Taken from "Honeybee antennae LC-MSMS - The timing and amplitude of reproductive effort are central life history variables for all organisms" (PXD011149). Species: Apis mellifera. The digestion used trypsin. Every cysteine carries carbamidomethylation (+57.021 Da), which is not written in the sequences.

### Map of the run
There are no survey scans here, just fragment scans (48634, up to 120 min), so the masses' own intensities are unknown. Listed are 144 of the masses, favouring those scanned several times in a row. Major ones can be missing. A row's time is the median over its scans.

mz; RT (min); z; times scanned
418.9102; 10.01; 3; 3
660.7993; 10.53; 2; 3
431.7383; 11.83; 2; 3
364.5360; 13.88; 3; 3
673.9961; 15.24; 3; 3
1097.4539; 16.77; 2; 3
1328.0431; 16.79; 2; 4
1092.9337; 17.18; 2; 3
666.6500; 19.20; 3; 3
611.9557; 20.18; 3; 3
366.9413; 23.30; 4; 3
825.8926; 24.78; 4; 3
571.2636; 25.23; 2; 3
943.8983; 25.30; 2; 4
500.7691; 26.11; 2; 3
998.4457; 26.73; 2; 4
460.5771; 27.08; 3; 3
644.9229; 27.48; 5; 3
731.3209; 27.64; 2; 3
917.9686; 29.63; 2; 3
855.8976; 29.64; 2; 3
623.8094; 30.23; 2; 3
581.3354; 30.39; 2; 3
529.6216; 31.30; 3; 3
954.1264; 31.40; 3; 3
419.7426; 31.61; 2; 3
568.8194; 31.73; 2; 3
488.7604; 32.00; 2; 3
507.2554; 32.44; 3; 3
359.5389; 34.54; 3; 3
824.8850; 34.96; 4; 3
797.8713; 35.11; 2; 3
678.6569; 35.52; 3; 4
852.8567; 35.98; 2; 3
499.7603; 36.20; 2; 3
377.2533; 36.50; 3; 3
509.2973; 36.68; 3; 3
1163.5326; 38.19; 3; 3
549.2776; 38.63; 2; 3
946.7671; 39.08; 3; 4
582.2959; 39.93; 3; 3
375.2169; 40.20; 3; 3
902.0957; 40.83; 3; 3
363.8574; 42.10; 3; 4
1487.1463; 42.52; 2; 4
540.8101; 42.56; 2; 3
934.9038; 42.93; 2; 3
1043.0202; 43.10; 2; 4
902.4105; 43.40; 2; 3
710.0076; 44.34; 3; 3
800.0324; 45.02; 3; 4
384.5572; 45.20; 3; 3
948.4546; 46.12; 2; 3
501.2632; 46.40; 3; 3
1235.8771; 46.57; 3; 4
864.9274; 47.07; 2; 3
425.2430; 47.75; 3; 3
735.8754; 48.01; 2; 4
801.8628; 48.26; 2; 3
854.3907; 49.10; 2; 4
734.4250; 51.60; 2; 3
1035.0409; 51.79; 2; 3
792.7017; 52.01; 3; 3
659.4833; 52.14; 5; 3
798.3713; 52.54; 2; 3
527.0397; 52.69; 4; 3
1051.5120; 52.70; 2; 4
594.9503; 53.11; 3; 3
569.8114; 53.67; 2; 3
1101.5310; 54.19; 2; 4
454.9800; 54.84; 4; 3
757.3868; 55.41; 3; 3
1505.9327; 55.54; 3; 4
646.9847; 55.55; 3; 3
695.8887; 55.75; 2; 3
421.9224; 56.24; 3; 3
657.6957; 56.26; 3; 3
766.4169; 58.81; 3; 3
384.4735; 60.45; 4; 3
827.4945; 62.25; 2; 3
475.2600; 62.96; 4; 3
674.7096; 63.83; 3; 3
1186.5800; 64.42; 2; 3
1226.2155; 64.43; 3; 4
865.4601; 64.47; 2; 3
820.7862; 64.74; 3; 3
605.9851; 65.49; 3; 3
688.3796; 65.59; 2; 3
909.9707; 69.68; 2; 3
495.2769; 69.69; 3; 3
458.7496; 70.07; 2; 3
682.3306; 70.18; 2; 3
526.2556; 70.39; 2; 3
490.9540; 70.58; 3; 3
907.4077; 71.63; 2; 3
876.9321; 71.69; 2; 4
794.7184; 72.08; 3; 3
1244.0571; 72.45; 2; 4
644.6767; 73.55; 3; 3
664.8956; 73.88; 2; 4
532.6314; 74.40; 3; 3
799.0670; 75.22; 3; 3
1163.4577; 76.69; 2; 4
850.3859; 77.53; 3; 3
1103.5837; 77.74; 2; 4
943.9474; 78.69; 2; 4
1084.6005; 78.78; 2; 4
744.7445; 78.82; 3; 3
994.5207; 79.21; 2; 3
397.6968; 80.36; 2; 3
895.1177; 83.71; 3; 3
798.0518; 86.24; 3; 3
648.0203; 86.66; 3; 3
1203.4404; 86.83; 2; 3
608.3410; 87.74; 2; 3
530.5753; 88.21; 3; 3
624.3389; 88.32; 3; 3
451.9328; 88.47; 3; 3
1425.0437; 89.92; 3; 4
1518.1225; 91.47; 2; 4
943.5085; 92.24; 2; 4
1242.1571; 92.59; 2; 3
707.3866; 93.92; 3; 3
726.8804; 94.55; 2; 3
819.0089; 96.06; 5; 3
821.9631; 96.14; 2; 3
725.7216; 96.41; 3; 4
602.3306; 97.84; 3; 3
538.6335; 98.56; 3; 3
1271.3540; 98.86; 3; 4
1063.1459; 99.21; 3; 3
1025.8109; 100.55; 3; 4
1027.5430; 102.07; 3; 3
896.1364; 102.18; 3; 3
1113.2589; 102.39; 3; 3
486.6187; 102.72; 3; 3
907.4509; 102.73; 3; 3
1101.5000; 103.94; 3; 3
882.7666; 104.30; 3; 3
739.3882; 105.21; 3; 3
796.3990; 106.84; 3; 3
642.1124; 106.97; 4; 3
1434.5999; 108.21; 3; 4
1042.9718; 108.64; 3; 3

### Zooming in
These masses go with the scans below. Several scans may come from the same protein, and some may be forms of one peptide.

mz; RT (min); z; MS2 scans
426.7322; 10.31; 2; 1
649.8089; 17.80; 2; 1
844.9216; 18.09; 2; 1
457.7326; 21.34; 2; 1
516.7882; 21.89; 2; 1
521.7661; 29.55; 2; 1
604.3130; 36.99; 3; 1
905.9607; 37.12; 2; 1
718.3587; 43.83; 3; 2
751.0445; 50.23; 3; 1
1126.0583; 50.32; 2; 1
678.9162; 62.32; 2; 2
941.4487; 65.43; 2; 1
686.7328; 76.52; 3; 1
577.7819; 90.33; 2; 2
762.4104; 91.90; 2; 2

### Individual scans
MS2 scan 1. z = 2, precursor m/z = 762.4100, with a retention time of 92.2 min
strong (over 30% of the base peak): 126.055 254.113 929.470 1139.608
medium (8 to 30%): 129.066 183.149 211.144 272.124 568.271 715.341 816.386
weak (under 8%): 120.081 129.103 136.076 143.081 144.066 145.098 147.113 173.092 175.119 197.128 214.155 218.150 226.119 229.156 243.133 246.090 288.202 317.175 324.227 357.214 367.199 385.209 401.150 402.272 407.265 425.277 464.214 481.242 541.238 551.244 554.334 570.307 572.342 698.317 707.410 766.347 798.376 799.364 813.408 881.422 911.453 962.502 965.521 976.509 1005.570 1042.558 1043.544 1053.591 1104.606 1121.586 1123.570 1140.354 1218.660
Explained peaks: 147.113 (y1) | 367.199 (y3) | 481.242 (y4) | 568.271 (y5) | 715.341 (y6) | 816.386 (y7) | 929.470 (y8) | 1042.558 (y9) | 1139.608 (y10) | 570.307 (y10^2) | 144.066 (b1) | 272.124 (b2) | 385.209 (b3) | 129.103 (y1-H2O) | 464.214 (y4-NH3) | 551.244 (y5-NH3) | 698.317 (y6-NH3) | 798.376 (y7-H2O) | 799.364 (y7-NH3) | 911.453 (y8-H2O) | 1121.586 (y10-H2O) | 254.113 (b2-H2O) | 357.214 (a3) | 183.149 (int IP-CO) | 211.144 (int IP) | 324.227 (int IPI) | 425.277 (int PILT) | 572.342 (int PILTF) | 120.081 (imm F) | 136.076 (imm Y)
Top hit: [Acetyl]-TQIPILTFSNGYK 99%
Source protein: Aldose reductase (412163, A0A7M7IWG7)

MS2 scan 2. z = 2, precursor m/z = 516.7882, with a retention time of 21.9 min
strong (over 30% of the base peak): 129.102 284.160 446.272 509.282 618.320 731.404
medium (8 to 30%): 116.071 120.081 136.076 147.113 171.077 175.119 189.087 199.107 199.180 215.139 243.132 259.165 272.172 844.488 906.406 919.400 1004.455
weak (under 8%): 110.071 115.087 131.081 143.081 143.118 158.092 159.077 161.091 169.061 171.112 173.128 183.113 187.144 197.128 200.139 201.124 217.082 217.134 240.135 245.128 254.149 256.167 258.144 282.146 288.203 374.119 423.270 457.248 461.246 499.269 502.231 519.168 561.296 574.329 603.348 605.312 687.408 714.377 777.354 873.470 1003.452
Explained peaks: 175.119 (y1) | 446.272 (y4) | 561.296 (y5) | 618.320 (y6) | 731.404 (y7) | 844.488 (y8) | 189.087 (b2) | 158.092 (y1-NH3) | 714.377 (y7-NH3) | 171.077 (b2-H2O) | 284.160 (b3-H2O) | 161.091 (a2) | 143.118 (int IG-CO) | 171.112 (int IG) | 173.128 (int SI-CO) | 183.113 (int SI-H2O) | 187.144 (int TI-CO) | 197.128 (int TI-H2O) | 201.124 (int SI) | 215.139 (int TI)
Top hit: STIIGDSIAR 98%
Source protein: Probable arginine--tRNA ligase, cytoplasmic (LOC550903, A0A7M7R9W5)

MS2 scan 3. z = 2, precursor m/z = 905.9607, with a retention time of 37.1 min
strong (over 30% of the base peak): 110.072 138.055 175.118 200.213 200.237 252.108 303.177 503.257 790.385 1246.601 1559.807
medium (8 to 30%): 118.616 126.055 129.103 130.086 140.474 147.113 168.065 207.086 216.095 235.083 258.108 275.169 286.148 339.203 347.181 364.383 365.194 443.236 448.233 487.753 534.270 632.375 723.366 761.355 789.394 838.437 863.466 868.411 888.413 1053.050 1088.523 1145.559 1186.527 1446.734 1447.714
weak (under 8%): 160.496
Explained peaks: 175.118 (y1) | 443.236 (y4) | 838.437 (y8) | 1088.523 (y10) | 1145.559 (y11) | 1246.601 (y12) | 1446.734 (y14) | 1559.807 (y15) | 252.108 (b2) | 365.194 (b3) | 723.366 (b7) | 235.083 (b2-NH3) | 347.181 (b3-H2O) | 448.233 (b4-H2O) | 868.411 (b8-H2O) | 1447.714 (b14-H2O) | 110.072 (imm H)
Top hit: HNITVTGYSPLGQPGNR 99%
Source protein: Aldose reductase (412163, A0A7M7IWG7)

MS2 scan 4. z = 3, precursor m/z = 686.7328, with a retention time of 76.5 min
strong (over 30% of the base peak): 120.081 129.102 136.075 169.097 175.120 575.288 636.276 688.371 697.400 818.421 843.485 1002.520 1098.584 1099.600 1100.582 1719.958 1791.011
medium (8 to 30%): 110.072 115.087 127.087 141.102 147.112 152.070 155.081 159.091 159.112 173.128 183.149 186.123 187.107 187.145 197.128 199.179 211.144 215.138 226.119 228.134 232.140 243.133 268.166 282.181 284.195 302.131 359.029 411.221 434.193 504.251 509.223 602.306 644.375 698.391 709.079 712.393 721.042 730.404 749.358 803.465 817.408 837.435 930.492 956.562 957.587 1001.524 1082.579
Explained peaks: 175.120 (y1) | 232.140 (y2) | 644.375 (y6) | 803.465 (y15^2) | 1719.958 (y16) | 1791.011 (y17) | 155.081 (b2) | 268.166 (b3) | 127.087 (a2)
Top hit: GPIANGPIQTRPLVALLDGR 90%
Source protein: C-terminal-binding protein isoform X1 (409158, A0A7M7R518)

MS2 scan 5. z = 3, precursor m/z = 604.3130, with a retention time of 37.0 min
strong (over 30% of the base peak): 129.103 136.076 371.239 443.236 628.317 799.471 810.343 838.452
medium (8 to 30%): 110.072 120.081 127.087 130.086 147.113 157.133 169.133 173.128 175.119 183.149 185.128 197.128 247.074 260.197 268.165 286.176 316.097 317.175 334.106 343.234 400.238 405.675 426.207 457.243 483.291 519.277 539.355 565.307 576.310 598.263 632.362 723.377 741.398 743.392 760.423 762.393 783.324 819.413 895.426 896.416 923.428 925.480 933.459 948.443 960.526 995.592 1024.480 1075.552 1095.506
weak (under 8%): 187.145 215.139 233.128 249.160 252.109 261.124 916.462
The same neutral mass as scan 3, at another charge and at about the same time. Recurring here: that scan's b2, b7, y1, y4 and y8.
Explained peaks: 175.119 (y1) | 443.236 (y4) | 628.317 (y6) | 741.398 (y7) | 838.452 (y8) | 925.480 (y9) | 252.109 (b2) | 565.307 (b5) | 723.377 (b7) | 426.207 (y4-NH3) | 268.165 (int PLG) | 110.072 (imm H) | 136.076 (imm Y)
Top hit: HNITVTGYSPLGQPGNR 99%
Source protein: Aldose reductase (412163, A0A7M7IWG7)
Another precursor seems to contribute: MDSIQIGSDLK, charge 2, m/z 603.81; its peaks: 147.113 (y1) | 247.074 (b2) | 260.197 (y2) | 334.106 (b3) | 519.277 (y5) | 632.362 (y6) | 760.423 (y7)

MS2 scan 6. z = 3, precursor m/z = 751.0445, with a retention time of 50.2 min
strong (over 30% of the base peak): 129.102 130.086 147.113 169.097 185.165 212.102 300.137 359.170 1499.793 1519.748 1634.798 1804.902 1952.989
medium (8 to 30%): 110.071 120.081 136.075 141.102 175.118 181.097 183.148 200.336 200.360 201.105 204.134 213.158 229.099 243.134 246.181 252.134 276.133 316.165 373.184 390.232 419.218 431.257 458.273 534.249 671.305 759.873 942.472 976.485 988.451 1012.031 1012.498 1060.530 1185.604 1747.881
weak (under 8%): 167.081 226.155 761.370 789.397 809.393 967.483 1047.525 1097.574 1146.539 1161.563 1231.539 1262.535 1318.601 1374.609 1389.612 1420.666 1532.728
Explained peaks: 147.113 (y1) | 246.181 (y2) | 431.257 (y4) | 942.472 (y9) | 1185.604 (y11) | 789.397 (y14^2) | 1634.798 (y15) | 1747.881 (y16) | 1804.902 (y17) | 976.485 (y18^2) | 1012.031 (y19^2) | 1060.530 (y20^2) | 229.099 (b2) | 300.137 (b3) | 129.102 (y1-H2O) | 130.086 (y1-NH3) | 809.393 (y15-NH3^2) | 967.483 (y18-H2O^2) | 201.105 (a2) | 141.102 (int PA-CO) | 169.097 (int PA) | 276.133 (int AFG) | 316.165 (int PAF) | 373.184 (int PAFG) | 120.081 (imm F) | 136.075 (imm Y)
Top hit: MPAFGLGTYQSRPGEVENAVK 99%
Source protein: Aldose reductase (412163, A0A7M7IWG7)

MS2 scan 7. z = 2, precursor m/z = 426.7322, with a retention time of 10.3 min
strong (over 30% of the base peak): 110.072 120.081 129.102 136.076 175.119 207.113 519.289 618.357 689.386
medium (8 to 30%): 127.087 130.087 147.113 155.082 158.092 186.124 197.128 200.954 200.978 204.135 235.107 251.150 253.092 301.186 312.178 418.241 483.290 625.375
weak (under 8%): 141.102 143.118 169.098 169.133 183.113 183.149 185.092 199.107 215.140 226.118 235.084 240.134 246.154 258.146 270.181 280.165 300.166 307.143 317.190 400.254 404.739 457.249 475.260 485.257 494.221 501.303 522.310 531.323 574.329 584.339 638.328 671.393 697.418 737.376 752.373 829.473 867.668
Explained peaks: 175.119 (y1) | 246.154 (y2) | 317.190 (y3) | 418.241 (y4) | 519.289 (y5) | 618.357 (y6) | 689.386 (y7) | 235.107 (b2) | 158.092 (y1-NH3) | 300.166 (y3-NH3) | 671.393 (y7-H2O) | 207.113 (a2) | 136.076 (imm Y)
Top hit: YAVTTAAR 99%
Source protein: Endoplasmic reticulum aminopeptidase 1 isoform X1 (LOC412263, A0A7M7LQ36)

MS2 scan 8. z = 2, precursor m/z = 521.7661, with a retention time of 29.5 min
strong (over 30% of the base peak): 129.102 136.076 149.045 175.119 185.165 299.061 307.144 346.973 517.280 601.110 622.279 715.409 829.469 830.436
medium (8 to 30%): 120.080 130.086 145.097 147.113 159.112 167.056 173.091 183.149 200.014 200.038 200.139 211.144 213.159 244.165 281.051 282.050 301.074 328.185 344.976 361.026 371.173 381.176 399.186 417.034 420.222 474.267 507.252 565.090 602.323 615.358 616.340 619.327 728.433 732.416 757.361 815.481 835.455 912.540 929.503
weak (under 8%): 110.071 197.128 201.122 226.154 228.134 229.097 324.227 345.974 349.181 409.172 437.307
Explained peaks: 147.113 (y1) | 307.144 (y2) | 420.222 (y3) | 517.280 (y4) | 616.340 (y5) | 715.409 (y6) | 129.102 (y1-H2O) | 130.086 (y1-NH3) | 409.172 (b4-H2O)
Top hit: [Gln->pyro-Glu]-QESVVPICK 90%
Source protein: Aldose reductase (412163, A0A7M7IWG7)
Another precursor seems to contribute: LVDLQVAER, charge 2, m/z 521.80; its peaks: 175.119 (y1) | 213.159 (b2) | 328.185 (b3) | 474.267 (y4) | 602.323 (y5) | 830.436 (y7) | 929.503 (y8)

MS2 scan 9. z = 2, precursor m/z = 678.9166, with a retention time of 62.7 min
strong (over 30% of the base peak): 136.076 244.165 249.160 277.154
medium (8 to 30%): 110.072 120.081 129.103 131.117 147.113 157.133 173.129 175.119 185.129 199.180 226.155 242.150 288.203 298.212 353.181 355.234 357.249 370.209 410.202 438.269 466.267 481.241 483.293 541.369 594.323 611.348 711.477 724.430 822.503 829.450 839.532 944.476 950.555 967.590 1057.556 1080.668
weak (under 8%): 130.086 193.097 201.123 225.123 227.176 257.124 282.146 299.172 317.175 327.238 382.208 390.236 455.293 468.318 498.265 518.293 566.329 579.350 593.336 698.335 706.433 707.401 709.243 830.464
Explained peaks: 147.113 (y1) | 244.165 (y2) | 357.249 (y3) | 541.369 (y5) | 711.477 (y7) | 839.532 (y8) | 967.590 (y9) | 1080.668 (y10) | 277.154 (b2) | 390.236 (b3) | 518.293 (b4) | 129.103 (y1-H2O) | 130.086 (y1-NH3) | 226.155 (y2-H2O) | 822.503 (y8-NH3) | 950.555 (y9-NH3) | 249.160 (a2) | 157.133 (int IA-CO) | 185.129 (int IA) | 199.180 (int IL-CO) | 227.176 (int IL) | 242.150 (int LQ) | 257.124 (int QQ) | 298.212 (int IAI) | 299.172 (int QGI) | 355.234 (int ILQ) | 370.209 (int LQQ) | 483.293 (int ILQQ) | 136.076 (imm Y)
Top hit: YILQQGIAIIPK 99%
Source protein: Aldose reductase (412163, A0A7M7IWG7)

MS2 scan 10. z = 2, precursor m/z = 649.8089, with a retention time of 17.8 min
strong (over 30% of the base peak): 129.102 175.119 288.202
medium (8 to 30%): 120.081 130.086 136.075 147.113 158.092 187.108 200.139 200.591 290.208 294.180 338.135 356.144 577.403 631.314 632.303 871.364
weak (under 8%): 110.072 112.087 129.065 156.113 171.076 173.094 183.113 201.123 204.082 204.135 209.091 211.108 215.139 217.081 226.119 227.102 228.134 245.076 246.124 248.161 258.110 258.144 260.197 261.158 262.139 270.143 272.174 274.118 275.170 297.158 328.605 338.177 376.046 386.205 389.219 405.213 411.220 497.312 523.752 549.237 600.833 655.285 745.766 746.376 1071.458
Explained peaks: 147.113 (y1) | 248.161 (y2) | 411.220 (y3) | 655.285 (y5) | 871.364 (y7) | 228.134 (b2) | 129.102 (y1-H2O) | 130.086 (y1-NH3) | 211.108 (b2-NH3) | 297.158 (b3-H2O) | 200.139 (a2) | 136.075 (imm Y)
Top hit: INSISEDEYTK 85%
Source protein: Probable arginine--tRNA ligase, cytoplasmic (LOC550903, A0A7M7R9W5)

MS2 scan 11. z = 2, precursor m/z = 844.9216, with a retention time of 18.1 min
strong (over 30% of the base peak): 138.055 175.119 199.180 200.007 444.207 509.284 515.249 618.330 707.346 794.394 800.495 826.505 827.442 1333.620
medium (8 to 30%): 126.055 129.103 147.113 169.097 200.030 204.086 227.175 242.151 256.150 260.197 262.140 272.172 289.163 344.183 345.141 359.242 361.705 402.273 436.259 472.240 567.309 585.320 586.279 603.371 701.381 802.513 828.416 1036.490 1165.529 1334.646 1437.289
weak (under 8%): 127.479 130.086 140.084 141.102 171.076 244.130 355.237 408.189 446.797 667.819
Explained peaks: 147.113 (y1) | 262.140 (y2) | 794.394 (y8) | 1036.490 (y10) | 1165.529 (y11) | 1333.620 (y13) | 227.175 (b2) | 129.103 (y1-H2O) | 130.086 (y1-NH3) | 244.130 (y2-H2O) | 199.180 (a2)
Top hit: LIEPAENQSSSTGIDK 99%
Source protein: TBC1 domain family member 9 (410950, A0A7M7R546)

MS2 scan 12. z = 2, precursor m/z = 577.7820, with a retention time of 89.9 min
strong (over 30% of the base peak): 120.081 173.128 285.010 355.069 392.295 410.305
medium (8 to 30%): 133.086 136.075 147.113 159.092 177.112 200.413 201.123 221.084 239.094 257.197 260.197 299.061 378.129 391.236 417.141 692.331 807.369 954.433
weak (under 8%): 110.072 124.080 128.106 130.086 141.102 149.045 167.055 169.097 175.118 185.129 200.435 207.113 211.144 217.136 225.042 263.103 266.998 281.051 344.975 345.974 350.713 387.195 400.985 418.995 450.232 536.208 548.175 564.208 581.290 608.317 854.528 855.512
Explained peaks: 147.113 (y1) | 260.197 (y2) | 391.236 (y3) | 807.369 (y6) | 954.433 (y7) | 201.123 (b2) | 130.086 (y1-NH3) | 173.128 (a2) | 378.129 (int FDD) | 417.141 (int DDW) | 564.208 (int FDDW) | 120.081 (imm F) | 159.092 (imm W)
Top hit: SLFDDWMLK 99%
Source protein: Endoplasmic reticulum aminopeptidase 1 isoform X1 (LOC412263, A0A7M7LQ36)

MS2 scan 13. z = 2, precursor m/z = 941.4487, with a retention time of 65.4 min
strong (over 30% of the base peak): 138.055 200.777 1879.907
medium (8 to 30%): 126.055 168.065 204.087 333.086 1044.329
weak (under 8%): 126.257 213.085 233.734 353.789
Explained peaks: no ion series assigned
Top hit: unassigned

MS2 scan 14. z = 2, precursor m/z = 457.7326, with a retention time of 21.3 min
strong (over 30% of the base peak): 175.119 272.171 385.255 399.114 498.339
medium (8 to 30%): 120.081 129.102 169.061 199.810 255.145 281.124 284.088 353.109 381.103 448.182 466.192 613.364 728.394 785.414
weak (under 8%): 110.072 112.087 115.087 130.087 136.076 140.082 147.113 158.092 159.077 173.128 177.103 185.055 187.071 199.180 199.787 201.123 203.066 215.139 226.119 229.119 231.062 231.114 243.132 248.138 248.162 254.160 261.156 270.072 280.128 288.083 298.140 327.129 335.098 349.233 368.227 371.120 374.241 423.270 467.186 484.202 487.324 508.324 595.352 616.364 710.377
Explained peaks: 175.119 (y1) | 272.171 (y2) | 385.255 (y3) | 498.339 (y4) | 613.364 (y5) | 728.394 (y6) | 785.414 (y7) | 187.071 (b2) | 158.092 (y1-NH3) | 254.160 (y2-H2O) | 255.145 (y2-NH3) | 368.227 (y3-NH3) | 595.352 (y5-H2O) | 710.377 (y6-H2O) | 169.061 (b2-H2O) | 284.088 (b3-H2O) | 399.114 (b4-H2O) | 159.077 (a2) | 201.123 (int DL-CO) | 203.066 (int DD-CO) | 229.119 (int DL) | 231.062 (int DD) | 288.083 (int GDD) | 112.087 (imm R-NH3)
Top hit: EGDDLLPR 99%
Source protein: Aldose reductase (412163, A0A7M7IWG7)

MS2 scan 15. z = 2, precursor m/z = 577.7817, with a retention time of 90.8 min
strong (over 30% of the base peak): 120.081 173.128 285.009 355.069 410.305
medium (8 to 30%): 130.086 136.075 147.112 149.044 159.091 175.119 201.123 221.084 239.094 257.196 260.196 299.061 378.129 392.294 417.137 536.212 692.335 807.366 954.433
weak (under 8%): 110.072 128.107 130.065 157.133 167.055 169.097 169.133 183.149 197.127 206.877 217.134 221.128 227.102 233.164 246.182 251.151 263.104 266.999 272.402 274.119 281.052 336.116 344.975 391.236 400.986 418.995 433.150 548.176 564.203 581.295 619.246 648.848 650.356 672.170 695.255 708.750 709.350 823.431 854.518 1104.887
The same precursor as scan 12. Recurring here: scan 12's b2, y1, y2, y3, y6 and y7.
Explained peaks: 147.112 (y1) | 260.196 (y2) | 391.236 (y3) | 692.335 (y5) | 807.366 (y6) | 954.433 (y7) | 201.123 (b2) | 130.086 (y1-NH3) | 173.128 (a2) | 378.129 (int FDD) | 417.137 (int DDW) | 433.150 (int DWM) | 548.176 (int DDWM) | 564.203 (int FDDW) | 120.081 (imm F) | 159.091 (imm W)
Top hit: SLFDDWMLK 99%
Source protein: Endoplasmic reticulum aminopeptidase 1 isoform X1 (LOC412263, A0A7M7LQ36)

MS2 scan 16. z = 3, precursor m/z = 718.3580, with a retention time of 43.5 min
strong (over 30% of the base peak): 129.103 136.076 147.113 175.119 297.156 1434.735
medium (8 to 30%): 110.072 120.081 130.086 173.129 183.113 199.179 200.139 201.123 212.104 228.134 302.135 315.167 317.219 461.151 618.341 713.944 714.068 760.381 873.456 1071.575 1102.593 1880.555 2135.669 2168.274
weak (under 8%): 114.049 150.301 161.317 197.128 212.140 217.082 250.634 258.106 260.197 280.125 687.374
Explained peaks: 147.113 (y1) | 260.197 (y2) | 760.381 (y6) | 228.134 (b2) | 315.167 (b3) | 129.103 (y1-H2O) | 130.086 (y1-NH3) | 297.156 (b3-H2O) | 200.139 (a2) | 461.151 (int SEDE) | 136.076 (imm Y)
Top hit: INSISEDEYTKLEQENIK 90%
Source protein: Probable arginine--tRNA ligase, cytoplasmic (LOC550903, A0A7M7R9W5)

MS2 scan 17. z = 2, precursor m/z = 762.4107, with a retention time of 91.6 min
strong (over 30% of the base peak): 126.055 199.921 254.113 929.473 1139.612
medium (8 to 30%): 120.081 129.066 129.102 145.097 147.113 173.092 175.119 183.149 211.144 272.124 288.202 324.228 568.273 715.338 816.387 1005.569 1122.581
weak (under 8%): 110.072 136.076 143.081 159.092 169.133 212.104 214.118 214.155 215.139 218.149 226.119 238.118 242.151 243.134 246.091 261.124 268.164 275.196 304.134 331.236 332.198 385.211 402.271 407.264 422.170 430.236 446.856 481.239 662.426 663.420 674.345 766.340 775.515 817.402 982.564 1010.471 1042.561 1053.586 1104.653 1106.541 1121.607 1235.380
The same precursor as scan 1. Recurring here: scan 1's y1, y4, y5, y6, y7, y8, y9 and y10.
Explained peaks: 147.113 (y1) | 481.239 (y4) | 568.273 (y5) | 715.338 (y6) | 816.387 (y7) | 929.473 (y8) | 1042.561 (y9) | 1139.612 (y10) | 272.124 (b2) | 385.211 (b3) | 129.102 (y1-H2O) | 1121.607 (y10-H2O) | 1122.581 (y10-NH3) | 254.113 (b2-H2O) | 183.149 (int IP-CO) | 211.144 (int IP) | 214.155 (int QI-CO) | 215.139 (int LT) | 242.151 (int QI) | 324.228 (int IPI) | 422.170 (int SNGY) | 120.081 (imm F) | 136.076 (imm Y)
Top hit: [Acetyl]-TQIPILTFSNGYK 99%
Source protein: Aldose reductase (412163, A0A7M7IWG7)

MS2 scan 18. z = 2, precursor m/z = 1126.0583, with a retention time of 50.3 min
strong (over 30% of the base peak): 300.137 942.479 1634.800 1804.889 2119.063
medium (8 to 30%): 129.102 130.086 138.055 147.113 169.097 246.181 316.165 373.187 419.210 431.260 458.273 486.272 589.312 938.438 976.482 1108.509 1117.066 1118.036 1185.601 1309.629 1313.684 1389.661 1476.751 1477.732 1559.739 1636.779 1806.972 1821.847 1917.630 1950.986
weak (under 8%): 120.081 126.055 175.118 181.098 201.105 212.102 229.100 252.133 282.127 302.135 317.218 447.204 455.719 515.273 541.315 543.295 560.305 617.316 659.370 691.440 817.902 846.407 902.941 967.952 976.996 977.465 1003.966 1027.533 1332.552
The same neutral mass as scan 6, in a different charge state and at about the same time. The peaks in common include that scan's y1, y2, y4, y9, y11, y15, y17 and y18^2.
Explained peaks: 147.113 (y1) | 246.181 (y2) | 317.218 (y3) | 431.260 (y4) | 560.305 (y5) | 659.370 (y6) | 942.479 (y9) | 1185.601 (y11) | 1313.684 (y12) | 1476.751 (y13) | 1634.800 (y15) | 817.902 (y15^2) | 1804.889 (y17) | 976.482 (y18^2) | 229.100 (b2) | 300.137 (b3) | 447.204 (b4) | 617.316 (b6) | 938.438 (b9) | 1309.629 (b12) | 846.407 (b16^2) | 967.952 (b18^2) | 129.102 (y1-H2O) | 130.086 (y1-NH3) | 282.127 (b3-H2O) | 1389.661 (b13-NH3) | 201.105 (a2) | 419.210 (a4) | 589.312 (a6) | 1117.066 (prec-H2O^2) | 169.097 (int PA) | 316.165 (int PAF) | 373.187 (int PAFG) | 486.272 (int PAFGL) | 120.081 (imm F)
Top hit: MPAFGLGTYQSRPGEVENAVK 99%
Source protein: Aldose reductase (412163, A0A7M7IWG7)

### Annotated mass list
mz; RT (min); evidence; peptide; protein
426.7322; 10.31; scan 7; YAVTTAAR; Endoplasmic reticulum aminopeptidase 1 isoform X1 (A0A7M7LQ36)
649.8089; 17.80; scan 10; INSISEDEYTK; Probable arginine--tRNA ligase, cytoplasmic (A0A7M7R9W5)
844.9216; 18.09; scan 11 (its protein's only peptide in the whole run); LIEPAENQSSSTGIDK; TBC1 domain family member 9 (A0A7M7R546) (rests on one peptide)
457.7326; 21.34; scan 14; EGDDLLPR; Aldose reductase (A0A7M7IWG7)
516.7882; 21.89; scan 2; STIIGDSIAR; Probable arginine--tRNA ligase, cytoplasmic (A0A7M7R9W5)
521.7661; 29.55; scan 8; [Gln->pyro-Glu]-QESVVPICK; Aldose reductase (A0A7M7IWG7)
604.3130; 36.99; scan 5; HNITVTGYSPLGQPGNR; Aldose reductase (A0A7M7IWG7)
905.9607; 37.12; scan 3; HNITVTGYSPLGQPGNR; Aldose reductase (A0A7M7IWG7)
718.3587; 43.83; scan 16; INSISEDEYTKLEQENIK; Probable arginine--tRNA ligase, cytoplasmic (A0A7M7R9W5)
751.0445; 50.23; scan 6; MPAFGLGTYQSRPGEVENAVK; Aldose reductase (A0A7M7IWG7)
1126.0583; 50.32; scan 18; MPAFGLGTYQSRPGEVENAVK; Aldose reductase (A0A7M7IWG7)
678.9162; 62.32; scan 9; YILQQGIAIIPK; Aldose reductase (A0A7M7IWG7)
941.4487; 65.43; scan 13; no label; -
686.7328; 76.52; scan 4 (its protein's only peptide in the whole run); GPIANGPIQTRPLVALLDGR; C-terminal-binding protein isoform X1 (A0A7M7R518) (rests on one peptide)
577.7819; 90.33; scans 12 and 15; SLFDDWMLK; Endoplasmic reticulum aminopeptidase 1 isoform X1 (A0A7M7LQ36)
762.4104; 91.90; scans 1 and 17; [Acetyl]-TQIPILTFSNGYK; Aldose reductase (A0A7M7IWG7)

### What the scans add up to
- Scans 1, 3, 5, 6, 8, 9, 14, 17 and 18: 6 peptides of Aldose reductase (412163, A0A7M7IWG7). These scans cover residues 2-35, 88-96, 120-127, 203-219 and 249-260 of its 311 residues.
- Scans 2, 10 and 16: 3 peptides of Probable arginine--tRNA ligase, cytoplasmic (LOC550903, A0A7M7R9W5). These scans cover residues 41-58 and 229-238 of its 674 residues.
- Scans 7, 12 and 15: 2 peptides of Endoplasmic reticulum aminopeptidase 1 isoform X1 (LOC412263, A0A7M7LQ36). These scans cover residues 362-369 and 812-820 of its 1002 residues.